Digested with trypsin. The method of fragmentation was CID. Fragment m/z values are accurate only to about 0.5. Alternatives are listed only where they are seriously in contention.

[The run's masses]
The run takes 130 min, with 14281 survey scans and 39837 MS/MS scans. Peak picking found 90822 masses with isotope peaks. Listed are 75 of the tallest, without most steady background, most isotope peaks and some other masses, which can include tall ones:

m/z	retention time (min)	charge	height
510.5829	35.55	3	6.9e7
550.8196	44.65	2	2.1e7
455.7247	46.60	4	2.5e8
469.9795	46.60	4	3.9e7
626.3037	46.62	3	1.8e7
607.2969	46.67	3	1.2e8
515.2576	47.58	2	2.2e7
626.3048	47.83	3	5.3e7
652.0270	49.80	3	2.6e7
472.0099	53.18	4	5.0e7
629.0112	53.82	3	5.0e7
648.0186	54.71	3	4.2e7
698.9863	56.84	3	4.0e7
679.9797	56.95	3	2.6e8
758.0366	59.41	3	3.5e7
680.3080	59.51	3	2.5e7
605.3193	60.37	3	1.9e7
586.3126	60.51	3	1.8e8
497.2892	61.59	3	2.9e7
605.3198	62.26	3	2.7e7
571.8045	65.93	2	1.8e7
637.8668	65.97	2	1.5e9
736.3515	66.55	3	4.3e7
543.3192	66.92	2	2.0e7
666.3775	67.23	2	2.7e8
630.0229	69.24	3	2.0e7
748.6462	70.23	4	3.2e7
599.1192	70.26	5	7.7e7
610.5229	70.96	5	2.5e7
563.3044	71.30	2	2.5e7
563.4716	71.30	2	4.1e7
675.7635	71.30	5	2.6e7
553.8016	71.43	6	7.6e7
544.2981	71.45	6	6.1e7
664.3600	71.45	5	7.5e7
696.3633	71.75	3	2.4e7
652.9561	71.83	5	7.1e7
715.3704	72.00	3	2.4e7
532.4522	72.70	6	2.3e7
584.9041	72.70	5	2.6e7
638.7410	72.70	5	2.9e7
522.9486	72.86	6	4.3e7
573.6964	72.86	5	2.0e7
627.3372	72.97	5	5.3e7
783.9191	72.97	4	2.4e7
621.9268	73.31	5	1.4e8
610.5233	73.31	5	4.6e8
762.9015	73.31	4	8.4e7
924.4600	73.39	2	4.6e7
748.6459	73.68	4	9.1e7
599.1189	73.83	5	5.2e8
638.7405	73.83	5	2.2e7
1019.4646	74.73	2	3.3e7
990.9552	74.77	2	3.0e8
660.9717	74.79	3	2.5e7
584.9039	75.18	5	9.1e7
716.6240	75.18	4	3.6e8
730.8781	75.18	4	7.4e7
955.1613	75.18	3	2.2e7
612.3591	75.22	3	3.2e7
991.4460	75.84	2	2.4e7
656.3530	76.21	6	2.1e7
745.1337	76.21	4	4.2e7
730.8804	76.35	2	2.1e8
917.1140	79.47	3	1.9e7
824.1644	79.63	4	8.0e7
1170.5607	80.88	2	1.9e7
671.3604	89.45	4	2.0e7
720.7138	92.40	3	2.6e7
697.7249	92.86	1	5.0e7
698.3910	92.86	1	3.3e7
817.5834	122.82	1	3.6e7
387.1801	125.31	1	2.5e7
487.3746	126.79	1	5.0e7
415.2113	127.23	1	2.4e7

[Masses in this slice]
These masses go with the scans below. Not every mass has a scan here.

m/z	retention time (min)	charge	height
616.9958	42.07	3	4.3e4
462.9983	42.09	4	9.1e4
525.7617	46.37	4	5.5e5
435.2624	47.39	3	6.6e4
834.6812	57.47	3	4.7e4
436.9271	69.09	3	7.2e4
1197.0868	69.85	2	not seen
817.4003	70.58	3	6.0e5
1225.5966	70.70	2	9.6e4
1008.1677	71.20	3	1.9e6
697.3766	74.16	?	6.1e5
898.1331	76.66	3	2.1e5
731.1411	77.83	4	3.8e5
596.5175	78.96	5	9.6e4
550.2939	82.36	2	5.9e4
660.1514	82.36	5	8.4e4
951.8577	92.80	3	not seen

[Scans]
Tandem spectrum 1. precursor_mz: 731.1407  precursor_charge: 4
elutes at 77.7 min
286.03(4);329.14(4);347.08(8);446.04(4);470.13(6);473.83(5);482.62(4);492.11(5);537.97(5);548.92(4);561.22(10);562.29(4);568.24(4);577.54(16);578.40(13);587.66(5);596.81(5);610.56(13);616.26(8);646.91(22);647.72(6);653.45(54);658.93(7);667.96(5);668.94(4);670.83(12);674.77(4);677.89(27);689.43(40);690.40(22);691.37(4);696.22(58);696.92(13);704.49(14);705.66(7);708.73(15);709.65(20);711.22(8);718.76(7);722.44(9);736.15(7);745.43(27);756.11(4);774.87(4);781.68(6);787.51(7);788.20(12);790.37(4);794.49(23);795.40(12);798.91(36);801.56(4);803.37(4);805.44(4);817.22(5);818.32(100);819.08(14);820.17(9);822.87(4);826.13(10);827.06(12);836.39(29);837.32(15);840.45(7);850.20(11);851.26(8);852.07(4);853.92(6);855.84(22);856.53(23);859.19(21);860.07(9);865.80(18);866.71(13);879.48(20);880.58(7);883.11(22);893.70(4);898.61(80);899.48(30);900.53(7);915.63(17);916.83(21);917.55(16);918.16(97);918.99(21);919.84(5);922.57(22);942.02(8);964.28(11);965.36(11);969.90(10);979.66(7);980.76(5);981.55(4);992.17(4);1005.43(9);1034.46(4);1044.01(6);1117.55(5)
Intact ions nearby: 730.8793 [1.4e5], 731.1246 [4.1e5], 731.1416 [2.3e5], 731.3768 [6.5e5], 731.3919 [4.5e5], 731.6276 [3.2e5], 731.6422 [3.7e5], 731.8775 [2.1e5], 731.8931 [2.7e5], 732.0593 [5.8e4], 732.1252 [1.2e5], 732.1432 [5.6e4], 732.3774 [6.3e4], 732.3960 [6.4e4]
Explained peaks:
347.08	y3+
561.22	y5+
689.43	y6+
836.39	y7+
915.63	b16++
979.66	b17++
653.45	b17+++
696.22	b18+++
883.11	b23+++
916.83	b24+++
562.29	y5+ M+1
690.40	y6+ M+1
837.32	y7+ M+1
Candidate sequences:
1) VHTAFERELHLLGVQVQQFQDVATR [99%]

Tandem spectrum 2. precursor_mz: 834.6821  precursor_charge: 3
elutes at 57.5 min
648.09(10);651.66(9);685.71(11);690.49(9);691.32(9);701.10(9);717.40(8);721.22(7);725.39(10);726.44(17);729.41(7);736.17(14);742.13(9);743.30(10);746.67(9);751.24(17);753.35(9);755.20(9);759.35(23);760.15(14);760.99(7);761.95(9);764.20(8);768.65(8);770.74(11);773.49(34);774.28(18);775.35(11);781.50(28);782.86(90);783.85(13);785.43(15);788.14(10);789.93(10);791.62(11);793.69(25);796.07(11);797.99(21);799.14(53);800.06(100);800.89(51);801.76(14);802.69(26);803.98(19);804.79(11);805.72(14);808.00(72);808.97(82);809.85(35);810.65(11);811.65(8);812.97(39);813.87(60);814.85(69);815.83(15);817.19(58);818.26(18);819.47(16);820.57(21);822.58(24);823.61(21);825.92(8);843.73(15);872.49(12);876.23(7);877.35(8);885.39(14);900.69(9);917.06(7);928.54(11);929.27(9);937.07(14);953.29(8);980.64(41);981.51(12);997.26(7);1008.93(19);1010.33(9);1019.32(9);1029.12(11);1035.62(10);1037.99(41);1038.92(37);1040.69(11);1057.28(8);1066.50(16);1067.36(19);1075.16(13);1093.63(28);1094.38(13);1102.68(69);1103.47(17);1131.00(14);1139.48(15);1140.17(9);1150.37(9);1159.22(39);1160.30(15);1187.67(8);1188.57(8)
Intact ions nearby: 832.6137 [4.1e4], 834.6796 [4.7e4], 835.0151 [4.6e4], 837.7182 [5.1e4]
Explained peaks:
808.00	y14++
872.49	y15++
937.07	y16++
980.64	y17++
1037.99	y18++
1102.68	y19++
1159.22	y20++
1187.67	y21++
759.35	b7+
Candidate sequences:
1) [Carbamidomethyl]-AGLEDSEEDVEEAEVEAEDKDH [15%]
2) AGLE[Carbamidomethyl]DSEEDVEEAEVEAEDKDH [10%]
3) AGLED[Carbamidomethyl]SEEDVEEAEVEAEDKDH [5%]

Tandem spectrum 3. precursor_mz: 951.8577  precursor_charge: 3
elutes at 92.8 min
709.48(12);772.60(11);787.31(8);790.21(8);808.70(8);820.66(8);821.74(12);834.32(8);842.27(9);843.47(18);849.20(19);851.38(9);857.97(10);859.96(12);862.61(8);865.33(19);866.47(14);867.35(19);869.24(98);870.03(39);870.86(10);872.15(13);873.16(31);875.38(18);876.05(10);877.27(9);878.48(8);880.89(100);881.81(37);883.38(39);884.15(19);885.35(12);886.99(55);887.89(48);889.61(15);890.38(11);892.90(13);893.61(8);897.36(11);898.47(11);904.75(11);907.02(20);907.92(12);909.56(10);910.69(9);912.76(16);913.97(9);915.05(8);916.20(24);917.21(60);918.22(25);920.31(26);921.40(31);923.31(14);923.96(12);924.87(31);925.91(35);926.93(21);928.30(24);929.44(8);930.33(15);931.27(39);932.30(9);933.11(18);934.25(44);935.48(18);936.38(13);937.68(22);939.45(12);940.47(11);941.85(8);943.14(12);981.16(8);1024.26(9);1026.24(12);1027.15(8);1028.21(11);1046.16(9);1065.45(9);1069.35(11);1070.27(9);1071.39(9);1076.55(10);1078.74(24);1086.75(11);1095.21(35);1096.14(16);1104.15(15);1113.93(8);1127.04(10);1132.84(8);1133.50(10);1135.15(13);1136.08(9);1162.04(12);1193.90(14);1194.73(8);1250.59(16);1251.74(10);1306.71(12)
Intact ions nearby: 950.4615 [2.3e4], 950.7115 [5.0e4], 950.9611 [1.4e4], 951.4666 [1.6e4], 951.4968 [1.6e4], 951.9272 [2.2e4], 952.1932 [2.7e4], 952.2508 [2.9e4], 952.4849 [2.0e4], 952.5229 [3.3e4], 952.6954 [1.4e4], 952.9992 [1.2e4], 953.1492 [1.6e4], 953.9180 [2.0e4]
Explained peaks:
1065.45	y10+
1028.21	y18++
1078.74	y19++
904.75	y16++ or y24+++
1135.15	y20++ or b21-H2O++
1306.71	y12+ or b12+
Candidate sequences:
1) AAISNKITSC[Carbamidomethyl]IFQLLQEAGIKTAFTK [90%]

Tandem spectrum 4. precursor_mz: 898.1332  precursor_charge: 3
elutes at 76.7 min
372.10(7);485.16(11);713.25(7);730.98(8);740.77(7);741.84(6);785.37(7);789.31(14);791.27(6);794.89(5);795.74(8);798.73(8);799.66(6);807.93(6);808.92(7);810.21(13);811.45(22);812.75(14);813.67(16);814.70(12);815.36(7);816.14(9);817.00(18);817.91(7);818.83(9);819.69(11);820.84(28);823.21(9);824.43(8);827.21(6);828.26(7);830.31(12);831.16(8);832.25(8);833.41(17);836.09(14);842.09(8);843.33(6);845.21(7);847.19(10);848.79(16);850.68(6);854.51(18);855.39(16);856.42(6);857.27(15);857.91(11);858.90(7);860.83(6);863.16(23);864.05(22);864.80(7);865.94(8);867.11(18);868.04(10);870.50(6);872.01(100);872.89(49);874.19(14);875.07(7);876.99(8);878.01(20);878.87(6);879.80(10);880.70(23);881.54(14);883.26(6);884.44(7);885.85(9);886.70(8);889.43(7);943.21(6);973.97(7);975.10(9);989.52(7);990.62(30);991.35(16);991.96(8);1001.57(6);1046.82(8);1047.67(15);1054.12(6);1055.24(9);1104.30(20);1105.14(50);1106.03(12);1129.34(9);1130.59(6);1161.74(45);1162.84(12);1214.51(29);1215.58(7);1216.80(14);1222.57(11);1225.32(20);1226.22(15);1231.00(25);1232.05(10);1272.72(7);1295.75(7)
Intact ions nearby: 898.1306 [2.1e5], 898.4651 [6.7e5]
Explained peaks:
789.31	y7+
990.62	y16++
1225.32	y20++
372.10	b3+
485.16	b4+
713.25	b6+
810.21	b7+
1130.59	b18++
1231.00	b20++
Candidate sequences:
1) NEQLDLPYEYLK[Carbamidomethyl]PSRIENSITI [20%]
2) NEQLDLPYEYLKPSRIE[Carbamidomethyl]NSITI [10%]
3) NEQLDLPYE[Carbamidomethyl]YLKPSRIENSITI [5%]

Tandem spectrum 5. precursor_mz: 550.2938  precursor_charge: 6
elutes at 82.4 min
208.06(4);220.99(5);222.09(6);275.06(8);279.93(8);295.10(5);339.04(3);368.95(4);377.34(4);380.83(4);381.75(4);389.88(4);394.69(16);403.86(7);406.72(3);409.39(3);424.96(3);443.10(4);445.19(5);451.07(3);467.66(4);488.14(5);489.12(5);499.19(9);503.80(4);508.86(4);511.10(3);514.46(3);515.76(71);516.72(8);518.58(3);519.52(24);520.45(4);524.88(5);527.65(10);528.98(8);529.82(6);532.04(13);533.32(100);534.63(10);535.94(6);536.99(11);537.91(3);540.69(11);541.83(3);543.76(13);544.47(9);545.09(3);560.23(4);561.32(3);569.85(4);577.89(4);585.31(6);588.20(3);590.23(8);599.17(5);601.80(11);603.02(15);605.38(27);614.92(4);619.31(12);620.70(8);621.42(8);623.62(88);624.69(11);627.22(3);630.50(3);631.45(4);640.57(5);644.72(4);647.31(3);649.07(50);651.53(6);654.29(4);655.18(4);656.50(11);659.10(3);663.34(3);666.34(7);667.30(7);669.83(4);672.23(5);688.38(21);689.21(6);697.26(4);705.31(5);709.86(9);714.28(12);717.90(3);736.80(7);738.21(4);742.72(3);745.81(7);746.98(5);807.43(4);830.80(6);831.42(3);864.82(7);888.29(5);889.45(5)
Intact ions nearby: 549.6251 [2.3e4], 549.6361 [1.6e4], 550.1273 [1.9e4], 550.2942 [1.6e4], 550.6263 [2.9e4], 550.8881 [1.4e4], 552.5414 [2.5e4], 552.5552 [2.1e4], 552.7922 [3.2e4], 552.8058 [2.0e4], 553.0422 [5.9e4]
Explained peaks:
654.29	y5+
275.06	b2+
279.93	b5++
705.31	b6+
533.32	b15+++
656.50	y12++ or b18-H2O+++
Candidate sequences:
1) HHPADFTPAVHASLDKFLASVSTVLTSKYR isolated at M+1 [45%]
2) HHPADFTPAVHASLDKFIASVSTVLTSKYR isolated at M+1 [45%]

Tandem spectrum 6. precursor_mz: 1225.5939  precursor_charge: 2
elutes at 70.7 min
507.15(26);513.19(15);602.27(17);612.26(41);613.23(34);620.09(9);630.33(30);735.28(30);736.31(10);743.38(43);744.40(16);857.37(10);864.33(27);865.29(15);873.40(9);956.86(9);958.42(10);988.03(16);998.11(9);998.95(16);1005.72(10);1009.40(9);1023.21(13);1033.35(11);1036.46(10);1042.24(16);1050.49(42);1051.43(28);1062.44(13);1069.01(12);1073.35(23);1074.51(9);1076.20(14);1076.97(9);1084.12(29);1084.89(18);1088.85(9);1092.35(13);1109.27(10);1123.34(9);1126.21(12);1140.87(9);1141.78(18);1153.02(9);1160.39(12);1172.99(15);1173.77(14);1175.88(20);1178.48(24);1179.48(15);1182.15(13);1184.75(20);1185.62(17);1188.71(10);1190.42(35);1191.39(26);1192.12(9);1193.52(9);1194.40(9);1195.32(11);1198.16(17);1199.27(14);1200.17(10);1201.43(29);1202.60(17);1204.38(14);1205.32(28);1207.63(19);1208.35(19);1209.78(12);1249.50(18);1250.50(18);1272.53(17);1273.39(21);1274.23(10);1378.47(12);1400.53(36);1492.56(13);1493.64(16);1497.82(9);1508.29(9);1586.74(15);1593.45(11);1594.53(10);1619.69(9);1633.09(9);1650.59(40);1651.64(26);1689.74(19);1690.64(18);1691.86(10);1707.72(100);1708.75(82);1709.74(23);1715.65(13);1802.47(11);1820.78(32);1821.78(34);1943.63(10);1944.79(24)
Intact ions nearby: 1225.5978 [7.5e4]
Explained peaks:
507.15	y5+
620.09	y6+
735.28	y7+
864.33	y8+
1050.49	y9+
1178.48	y10+
1249.50	y11+
1492.56	y13+
1593.45	y14+
1650.59	y15+
1707.72	y16+
1820.78	y17+
1084.12	y20++
630.33	b5+
743.38	b6+
857.37	b8+
958.42	b9+
1073.35	b10+
1201.43	b11+
1272.53	b12+
1400.53	b13+
1586.74	b14+
1715.65	b15+
1943.63	b17+
1033.35	y9-NH3+
513.19	b4-H2O+
612.26	b5-H2O+
602.27	a5+ or y6-H2O+
736.31	y7+ M+1
744.40	b6+ M+1
865.29	y8+ M+1
1051.43	y9+ M+1
1074.51	b10+ M+1
1179.48	y10+ M+1
1202.60	b11+ M+1
1594.53	y14+ M+1
1651.64	y15+ M+1
1708.75	y16+ M+1
1821.78	y17+ M+1
Candidate sequences:
1) [Carbamidomethyl]-LLC[Carbamidomethyl]SVIGGTDQAQWEDITGTTK [90%]

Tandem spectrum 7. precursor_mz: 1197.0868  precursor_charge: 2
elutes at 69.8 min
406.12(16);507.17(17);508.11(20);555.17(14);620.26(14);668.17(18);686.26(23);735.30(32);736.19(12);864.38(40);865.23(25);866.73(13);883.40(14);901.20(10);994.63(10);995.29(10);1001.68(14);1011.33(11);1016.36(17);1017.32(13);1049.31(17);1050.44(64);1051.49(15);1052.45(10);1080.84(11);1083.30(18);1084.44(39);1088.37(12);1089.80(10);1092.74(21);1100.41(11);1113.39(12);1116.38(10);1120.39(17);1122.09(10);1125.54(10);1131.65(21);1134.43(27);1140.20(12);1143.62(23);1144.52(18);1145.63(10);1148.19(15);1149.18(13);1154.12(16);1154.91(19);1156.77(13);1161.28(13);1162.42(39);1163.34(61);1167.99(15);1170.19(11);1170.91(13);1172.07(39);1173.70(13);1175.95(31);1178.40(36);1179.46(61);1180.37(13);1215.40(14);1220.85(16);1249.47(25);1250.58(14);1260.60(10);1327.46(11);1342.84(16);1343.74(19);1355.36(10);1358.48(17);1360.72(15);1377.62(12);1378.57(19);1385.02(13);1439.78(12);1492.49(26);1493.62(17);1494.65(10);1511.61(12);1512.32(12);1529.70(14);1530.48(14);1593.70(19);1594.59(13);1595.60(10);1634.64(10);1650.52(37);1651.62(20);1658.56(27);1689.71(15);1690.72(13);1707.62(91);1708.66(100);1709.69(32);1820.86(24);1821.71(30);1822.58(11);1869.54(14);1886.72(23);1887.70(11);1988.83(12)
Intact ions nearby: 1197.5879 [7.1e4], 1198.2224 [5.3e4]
Compared with scan 6, this peptide measures about 57.01 Da lighter. Recurring here: scan 6's y10+, y11+, y13+, y14+, y15+, y16+, y17+ and y20++. Shifted by that mass: that scan's b6+ to 686.26, b9+ to 901.20, b10+ to 1016.36, b12+ to 1215.40, b14+ to 1529.70.
Explained peaks:
406.12	y4+
507.17	y5+
620.26	y6+
735.30	y7+
864.38	y8+
1050.44	y9+
1178.40	y10+
1249.47	y11+
1377.62	y12+
1492.49	y13+
1593.70	y14+
1650.52	y15+
1707.62	y16+
1820.86	y17+
1084.44	y20++
686.26	b6+
901.20	b9+
1016.36	b10+
1215.40	b12+
1529.70	b14+
1658.56	b15+
1886.72	b17+
1988.83	y19-H2O+
555.17	b5-H2O+
668.17	b6-H2O+
883.40	b9-H2O+
1511.61	b14-H2O+
736.19	y7+ M+1
865.23	y8+ M+1
1017.32	b10+ M+1
1051.49	y9+ M+1
1250.58	y11+ M+1
1493.62	y13+ M+1
1594.59	y14+ M+1
1651.62	y15+ M+1
1708.66	y16+ M+1
1821.71	y17+ M+1
1887.70	b17+ M+1
Candidate sequences:
1) LLC[Carbamidomethyl]SVIGGTDQAQWEDITGTTK [99%]

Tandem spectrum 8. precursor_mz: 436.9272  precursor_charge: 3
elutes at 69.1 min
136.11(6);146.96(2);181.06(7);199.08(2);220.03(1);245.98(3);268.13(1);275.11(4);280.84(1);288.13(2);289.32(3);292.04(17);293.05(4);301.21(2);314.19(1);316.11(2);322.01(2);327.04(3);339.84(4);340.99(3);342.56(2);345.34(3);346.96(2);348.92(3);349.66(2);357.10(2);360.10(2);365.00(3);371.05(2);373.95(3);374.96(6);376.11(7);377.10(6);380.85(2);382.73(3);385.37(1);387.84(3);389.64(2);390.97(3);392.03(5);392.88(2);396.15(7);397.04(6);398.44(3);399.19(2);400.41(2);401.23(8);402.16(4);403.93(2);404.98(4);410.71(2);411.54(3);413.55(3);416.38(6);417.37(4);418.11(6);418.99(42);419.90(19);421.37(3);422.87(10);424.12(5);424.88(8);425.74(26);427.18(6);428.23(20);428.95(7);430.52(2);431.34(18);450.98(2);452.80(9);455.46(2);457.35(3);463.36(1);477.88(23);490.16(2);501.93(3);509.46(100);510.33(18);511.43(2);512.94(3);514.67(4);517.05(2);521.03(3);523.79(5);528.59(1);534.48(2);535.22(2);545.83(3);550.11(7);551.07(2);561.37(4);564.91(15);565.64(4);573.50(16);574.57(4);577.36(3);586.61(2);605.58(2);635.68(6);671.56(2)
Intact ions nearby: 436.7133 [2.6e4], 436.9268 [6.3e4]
Explained peaks:
288.13	y2+
452.80	y7++
509.46	y8++
573.50	y9++
292.04	b2+
431.34	precursor-H2O+++
Candidate sequences:
1) YQLLLKDFLR [99%]

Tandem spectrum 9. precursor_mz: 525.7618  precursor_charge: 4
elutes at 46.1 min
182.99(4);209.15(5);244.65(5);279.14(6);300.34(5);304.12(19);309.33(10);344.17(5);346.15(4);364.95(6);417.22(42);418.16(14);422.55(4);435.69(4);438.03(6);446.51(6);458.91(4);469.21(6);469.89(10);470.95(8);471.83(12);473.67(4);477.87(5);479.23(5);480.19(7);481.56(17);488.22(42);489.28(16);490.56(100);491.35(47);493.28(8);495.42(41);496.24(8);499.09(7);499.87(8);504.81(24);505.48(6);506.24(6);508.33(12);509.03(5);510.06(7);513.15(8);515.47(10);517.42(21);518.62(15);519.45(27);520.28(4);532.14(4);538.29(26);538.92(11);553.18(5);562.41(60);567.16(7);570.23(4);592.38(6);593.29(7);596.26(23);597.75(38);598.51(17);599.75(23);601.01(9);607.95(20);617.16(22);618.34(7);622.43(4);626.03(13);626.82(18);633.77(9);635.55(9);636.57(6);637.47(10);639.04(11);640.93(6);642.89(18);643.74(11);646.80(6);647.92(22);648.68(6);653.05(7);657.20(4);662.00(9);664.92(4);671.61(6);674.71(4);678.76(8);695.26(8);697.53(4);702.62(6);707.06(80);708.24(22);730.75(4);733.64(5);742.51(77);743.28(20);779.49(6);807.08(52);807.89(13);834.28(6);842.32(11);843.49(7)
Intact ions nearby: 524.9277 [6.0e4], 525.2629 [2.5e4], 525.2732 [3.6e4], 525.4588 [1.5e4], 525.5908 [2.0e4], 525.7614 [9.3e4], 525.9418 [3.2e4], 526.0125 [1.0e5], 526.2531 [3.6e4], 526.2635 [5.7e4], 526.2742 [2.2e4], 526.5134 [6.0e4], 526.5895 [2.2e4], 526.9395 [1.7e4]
Explained peaks:
304.12	y2+
417.22	y3+
488.22	y4+
617.16	y5+
309.33	y5++
519.45	y9++
707.06	b14++
742.51	b15++
495.42	b15+++
807.08	b16++
842.32	b17++
642.89	b19+++ or y12-H2O++
418.16	y3+ M+1
489.28	y4+ M+1
618.34	y5+ M+1
Candidate sequences:
1) [Carbamidomethyl]-AAWGKIGGHGAEYGAEALER [25%]
2) AAWGKIGGH[Carbamidomethyl]GAEYGAEALER [10%]

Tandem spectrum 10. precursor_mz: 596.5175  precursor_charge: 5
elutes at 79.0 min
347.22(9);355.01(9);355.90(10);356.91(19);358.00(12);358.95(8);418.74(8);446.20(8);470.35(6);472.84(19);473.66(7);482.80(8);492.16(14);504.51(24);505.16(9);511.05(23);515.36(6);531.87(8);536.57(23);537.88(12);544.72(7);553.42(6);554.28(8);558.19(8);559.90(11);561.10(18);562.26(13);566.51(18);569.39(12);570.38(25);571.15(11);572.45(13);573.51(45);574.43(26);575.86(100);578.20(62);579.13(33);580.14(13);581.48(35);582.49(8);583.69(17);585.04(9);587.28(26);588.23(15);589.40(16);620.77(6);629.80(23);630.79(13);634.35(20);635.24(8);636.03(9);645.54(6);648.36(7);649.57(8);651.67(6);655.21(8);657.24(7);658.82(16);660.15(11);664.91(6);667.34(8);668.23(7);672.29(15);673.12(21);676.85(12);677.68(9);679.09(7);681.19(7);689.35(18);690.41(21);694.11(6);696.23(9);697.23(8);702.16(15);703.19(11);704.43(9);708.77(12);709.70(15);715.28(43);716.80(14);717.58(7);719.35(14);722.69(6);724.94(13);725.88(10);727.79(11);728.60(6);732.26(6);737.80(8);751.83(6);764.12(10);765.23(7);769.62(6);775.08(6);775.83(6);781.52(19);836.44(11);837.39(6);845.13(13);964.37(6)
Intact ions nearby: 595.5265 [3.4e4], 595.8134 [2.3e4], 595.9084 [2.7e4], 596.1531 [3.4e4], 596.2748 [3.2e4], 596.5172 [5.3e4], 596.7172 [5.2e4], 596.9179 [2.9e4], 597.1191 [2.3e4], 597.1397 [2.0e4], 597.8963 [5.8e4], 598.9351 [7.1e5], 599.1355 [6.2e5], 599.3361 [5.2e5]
Explained peaks:
347.22	y3+
446.20	y4+
689.35	y6+
836.44	y7+
964.37	y8+
715.28	b18+++
837.39	y7+ M+1
Candidate sequences:
1) [Carbamidomethyl]-VHTAFERELHLLGVQVQQFQDVATR [40%]
2) VHTAFERELH[Carbamidomethyl]LLGVQVQQFQDVATR [10%]
3) VH[Carbamidomethyl]TAFERELHLLGVQVQQFQDVATR [5%]

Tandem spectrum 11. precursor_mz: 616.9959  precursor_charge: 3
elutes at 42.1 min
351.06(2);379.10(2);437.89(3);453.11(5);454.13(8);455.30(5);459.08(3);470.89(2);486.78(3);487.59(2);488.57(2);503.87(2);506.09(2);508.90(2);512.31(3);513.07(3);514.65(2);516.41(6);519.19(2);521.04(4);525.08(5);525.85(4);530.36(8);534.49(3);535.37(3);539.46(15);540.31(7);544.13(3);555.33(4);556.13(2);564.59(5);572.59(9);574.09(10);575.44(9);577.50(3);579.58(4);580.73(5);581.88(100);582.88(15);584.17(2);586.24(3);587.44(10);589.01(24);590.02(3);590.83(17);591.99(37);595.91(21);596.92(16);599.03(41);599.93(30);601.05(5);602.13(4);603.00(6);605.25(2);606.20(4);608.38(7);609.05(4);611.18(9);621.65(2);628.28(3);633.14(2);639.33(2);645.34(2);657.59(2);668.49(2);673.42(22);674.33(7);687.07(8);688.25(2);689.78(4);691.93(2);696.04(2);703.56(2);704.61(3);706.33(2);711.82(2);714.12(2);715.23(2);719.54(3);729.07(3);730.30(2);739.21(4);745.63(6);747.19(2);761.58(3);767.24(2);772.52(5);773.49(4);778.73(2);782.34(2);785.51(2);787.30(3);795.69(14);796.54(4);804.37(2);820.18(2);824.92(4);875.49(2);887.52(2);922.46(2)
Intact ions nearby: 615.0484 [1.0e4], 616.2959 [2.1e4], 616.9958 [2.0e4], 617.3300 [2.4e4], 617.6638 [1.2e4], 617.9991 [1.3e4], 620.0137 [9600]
Explained peaks:
572.59	y5+
673.42	y6+
772.52	y7+
587.44	y10++
539.46	b9++
589.01	b10++
611.18	precursor-H2O+++
674.33	y6+ M+1
Candidate sequences:
1) VTGDRFYTHVTIVGQR [99%]

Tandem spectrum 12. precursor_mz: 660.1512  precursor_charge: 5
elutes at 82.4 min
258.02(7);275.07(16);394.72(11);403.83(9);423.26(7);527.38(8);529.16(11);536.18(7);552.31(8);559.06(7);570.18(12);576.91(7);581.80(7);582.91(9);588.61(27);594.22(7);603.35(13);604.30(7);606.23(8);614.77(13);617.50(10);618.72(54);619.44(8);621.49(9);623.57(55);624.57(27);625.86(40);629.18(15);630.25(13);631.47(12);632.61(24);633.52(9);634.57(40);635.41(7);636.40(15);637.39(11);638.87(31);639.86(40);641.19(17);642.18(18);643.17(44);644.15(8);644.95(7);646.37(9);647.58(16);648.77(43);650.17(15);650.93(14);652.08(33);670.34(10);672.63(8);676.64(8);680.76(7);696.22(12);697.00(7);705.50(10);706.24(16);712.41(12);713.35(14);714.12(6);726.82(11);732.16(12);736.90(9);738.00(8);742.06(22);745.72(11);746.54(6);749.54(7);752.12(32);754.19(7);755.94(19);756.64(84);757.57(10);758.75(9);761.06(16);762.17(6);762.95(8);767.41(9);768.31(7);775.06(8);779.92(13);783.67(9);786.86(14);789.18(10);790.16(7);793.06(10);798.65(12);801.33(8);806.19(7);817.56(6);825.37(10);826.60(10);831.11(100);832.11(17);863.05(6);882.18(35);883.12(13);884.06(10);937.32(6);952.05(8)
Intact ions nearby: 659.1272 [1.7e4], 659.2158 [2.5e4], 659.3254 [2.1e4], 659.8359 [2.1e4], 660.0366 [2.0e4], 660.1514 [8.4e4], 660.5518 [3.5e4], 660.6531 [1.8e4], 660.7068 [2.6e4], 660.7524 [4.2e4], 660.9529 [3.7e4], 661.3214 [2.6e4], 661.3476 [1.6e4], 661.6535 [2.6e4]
Explained peaks:
767.41	y6+
831.11	y23+++
275.07	b2+
403.83	b7++
863.05	b16++
Candidate sequences:
1) HHPADFTPAVHASLDKFLASVSTVLTSKYR isolated at M+1 [50%]
2) HHPADFTPAVHASLDKFIASVSTVLTSKYR isolated at M+1 [50%]

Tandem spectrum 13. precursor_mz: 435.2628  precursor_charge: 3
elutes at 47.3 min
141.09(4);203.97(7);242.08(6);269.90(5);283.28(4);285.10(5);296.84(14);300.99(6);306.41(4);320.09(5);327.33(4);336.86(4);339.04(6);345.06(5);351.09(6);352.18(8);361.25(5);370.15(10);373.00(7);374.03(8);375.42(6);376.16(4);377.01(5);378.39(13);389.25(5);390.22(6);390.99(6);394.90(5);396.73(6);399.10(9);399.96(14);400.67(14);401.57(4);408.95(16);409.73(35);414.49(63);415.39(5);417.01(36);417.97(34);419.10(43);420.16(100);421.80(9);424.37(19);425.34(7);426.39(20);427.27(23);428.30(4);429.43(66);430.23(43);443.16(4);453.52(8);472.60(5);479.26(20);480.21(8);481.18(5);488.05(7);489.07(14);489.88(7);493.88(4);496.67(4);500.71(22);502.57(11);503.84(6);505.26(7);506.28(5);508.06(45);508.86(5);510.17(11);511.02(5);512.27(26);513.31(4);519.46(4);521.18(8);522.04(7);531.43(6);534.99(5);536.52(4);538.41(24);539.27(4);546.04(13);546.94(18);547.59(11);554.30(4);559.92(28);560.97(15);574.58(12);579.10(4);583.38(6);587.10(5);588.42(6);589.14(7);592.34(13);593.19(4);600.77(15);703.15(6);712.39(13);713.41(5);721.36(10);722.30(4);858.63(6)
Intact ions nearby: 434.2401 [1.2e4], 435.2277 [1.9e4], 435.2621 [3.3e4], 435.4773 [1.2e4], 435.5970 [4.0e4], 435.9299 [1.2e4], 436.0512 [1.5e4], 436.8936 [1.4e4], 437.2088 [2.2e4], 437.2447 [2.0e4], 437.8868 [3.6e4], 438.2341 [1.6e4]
Explained peaks:
479.26	y4+
592.34	y5+
296.84	y5++
721.36	y6+
510.17	y9++
559.92	y10++
285.10	b2+
399.10	b3+
512.27	b4+
583.38	b5+
712.39	b6+
429.43	precursor-H2O+++
480.21	y4+ M+1
513.31	b4+ M+1
593.19	y5+ M+1
713.41	b6+ M+1
722.30	y6+ M+1
Candidate sequences:
1) K[Carbamidomethyl]VNLAELFKGK [35%]
2) [Carbamidomethyl]-KVNLAELFKGK [30%]

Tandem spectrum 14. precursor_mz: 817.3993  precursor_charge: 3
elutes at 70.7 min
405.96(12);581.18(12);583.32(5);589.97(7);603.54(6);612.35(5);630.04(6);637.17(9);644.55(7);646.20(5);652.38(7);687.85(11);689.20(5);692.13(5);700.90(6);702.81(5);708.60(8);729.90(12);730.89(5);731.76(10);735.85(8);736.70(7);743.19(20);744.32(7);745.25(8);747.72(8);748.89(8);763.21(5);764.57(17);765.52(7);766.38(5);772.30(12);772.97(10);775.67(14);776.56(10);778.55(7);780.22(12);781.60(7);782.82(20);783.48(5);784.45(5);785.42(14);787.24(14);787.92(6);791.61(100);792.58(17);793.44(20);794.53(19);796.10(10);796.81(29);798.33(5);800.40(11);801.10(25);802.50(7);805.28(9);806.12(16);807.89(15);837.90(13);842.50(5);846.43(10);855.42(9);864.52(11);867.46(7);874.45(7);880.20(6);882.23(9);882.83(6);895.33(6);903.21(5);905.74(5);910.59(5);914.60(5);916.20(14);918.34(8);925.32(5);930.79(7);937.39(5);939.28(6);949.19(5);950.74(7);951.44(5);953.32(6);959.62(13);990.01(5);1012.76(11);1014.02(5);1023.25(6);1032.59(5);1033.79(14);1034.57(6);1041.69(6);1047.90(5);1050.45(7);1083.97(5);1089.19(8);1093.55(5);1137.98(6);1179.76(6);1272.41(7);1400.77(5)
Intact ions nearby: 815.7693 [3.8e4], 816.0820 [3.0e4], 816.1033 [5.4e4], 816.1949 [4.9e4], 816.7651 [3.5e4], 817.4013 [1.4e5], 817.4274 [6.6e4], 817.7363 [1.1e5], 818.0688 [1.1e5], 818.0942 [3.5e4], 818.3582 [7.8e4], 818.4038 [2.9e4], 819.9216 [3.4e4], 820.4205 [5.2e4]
Same neutral mass as scan 6, in a different charge state and at about the same time. The peaks in common include scan 6's b13+, y8+, y9+ and y20++.
Explained peaks:
864.52	y8+
1050.45	y9+
1083.97	y20++
800.40	b7+
637.17	b12++
1400.77	b13+
916.20	b16++
846.43	y8-H2O+
612.35	b5-H2O+
Candidate sequences:
1) [Carbamidomethyl]-LLC[Carbamidomethyl]SVIGGTDQAQWEDITGTTK [70%]

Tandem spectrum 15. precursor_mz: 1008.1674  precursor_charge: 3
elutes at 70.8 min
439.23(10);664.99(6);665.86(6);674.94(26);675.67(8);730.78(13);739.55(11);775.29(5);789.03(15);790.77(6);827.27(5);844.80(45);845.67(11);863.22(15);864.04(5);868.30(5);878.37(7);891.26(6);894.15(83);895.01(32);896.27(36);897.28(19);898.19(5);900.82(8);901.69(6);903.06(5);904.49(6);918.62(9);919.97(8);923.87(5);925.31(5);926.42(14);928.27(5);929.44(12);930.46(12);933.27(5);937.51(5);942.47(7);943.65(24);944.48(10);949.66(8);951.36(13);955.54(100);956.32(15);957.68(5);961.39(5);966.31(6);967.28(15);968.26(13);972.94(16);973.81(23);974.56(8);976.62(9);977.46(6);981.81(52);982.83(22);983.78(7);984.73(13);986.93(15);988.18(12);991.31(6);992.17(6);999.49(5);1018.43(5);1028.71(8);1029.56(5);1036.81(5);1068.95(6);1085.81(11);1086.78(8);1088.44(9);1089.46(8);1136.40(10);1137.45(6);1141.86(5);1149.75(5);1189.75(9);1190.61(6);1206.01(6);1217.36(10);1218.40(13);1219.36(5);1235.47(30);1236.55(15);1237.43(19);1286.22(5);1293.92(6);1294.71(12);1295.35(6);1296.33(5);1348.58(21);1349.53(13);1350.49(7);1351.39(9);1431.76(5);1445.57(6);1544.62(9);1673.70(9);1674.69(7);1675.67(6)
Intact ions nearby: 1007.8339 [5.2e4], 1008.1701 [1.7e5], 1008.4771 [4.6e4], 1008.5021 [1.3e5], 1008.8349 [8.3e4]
Explained peaks:
896.27	y8+
1348.58	y12+
674.94	y12++
739.55	y13++
789.03	y14++
894.15	y16++
943.65	y17++
1028.71	y19++
1085.81	y20++
1149.75	y21++
863.22	y23+++
900.82	y24+++
966.31	b8+
1136.40	b10+
1235.47	b11+
1445.57	b13+
1544.62	b14+
1673.70	b15+
878.37	y8-H2O+
1218.40	b11-NH3+
897.28	y8+ M+1
1137.45	b10+ M+1
1219.36	b11-NH3+ M+1
1236.55	b11+ M+1
1349.53	y12+ M+1
1674.69	b15+ M+1
Candidate sequences:
1) YASIC[Carbamidomethyl]Q[Deamidated]QNGIVPIVEPEILPDGDHDLK isolated at M+1 [55%]
2) YASIC[Carbamidomethyl]QQ[Deamidated]NGIVPIVEPEILPDGDHDLK isolated at M+1 [30%]

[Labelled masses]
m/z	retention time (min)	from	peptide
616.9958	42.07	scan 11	VTGDRFYTHVTIVGQR
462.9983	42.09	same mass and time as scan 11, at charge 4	VTGDRFYTHVTIVGQR
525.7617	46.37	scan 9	[Carbamidomethyl]-AAWGKIGGHGAEYGAEALER (only a guess)
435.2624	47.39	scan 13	K[Carbamidomethyl]VNLAELFKGK (only a guess)
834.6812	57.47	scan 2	[Carbamidomethyl]-AGLEDSEEDVEEAEVEAEDKDH (only a guess)
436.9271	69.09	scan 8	YQLLLKDFLR
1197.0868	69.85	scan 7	LLC[Carbamidomethyl]SVIGGTDQAQWEDITGTTK
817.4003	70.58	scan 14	[Carbamidomethyl]-LLC[Carbamidomethyl]SVIGGTDQAQWEDITGTTK (uncertain)
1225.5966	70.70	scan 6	[Carbamidomethyl]-LLC[Carbamidomethyl]SVIGGTDQAQWEDITGTTK
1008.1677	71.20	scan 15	YASIC[Carbamidomethyl]Q[Deamidated]QNGIVPIVEPEILPDGDHDLK isolated at M+1 (uncertain)
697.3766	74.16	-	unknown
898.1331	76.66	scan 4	NEQLDLPYEYLK[Carbamidomethyl]PSRIENSITI (only a guess)
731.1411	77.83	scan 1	VHTAFERELHLLGVQVQQFQDVATR
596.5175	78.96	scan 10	[Carbamidomethyl]-VHTAFERELHLLGVQVQQFQDVATR (only a guess)
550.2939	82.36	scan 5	HHPADFTPAVHASLDKFLASVSTVLTSKYR isolated at M+1 (I or L uncertain)
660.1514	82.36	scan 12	HHPADFTPAVHASLDKFLASVSTVLTSKYR isolated at M+1 (I or L uncertain)
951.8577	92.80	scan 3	AAISNKITSC[Carbamidomethyl]IFQLLQEAGIKTAFTK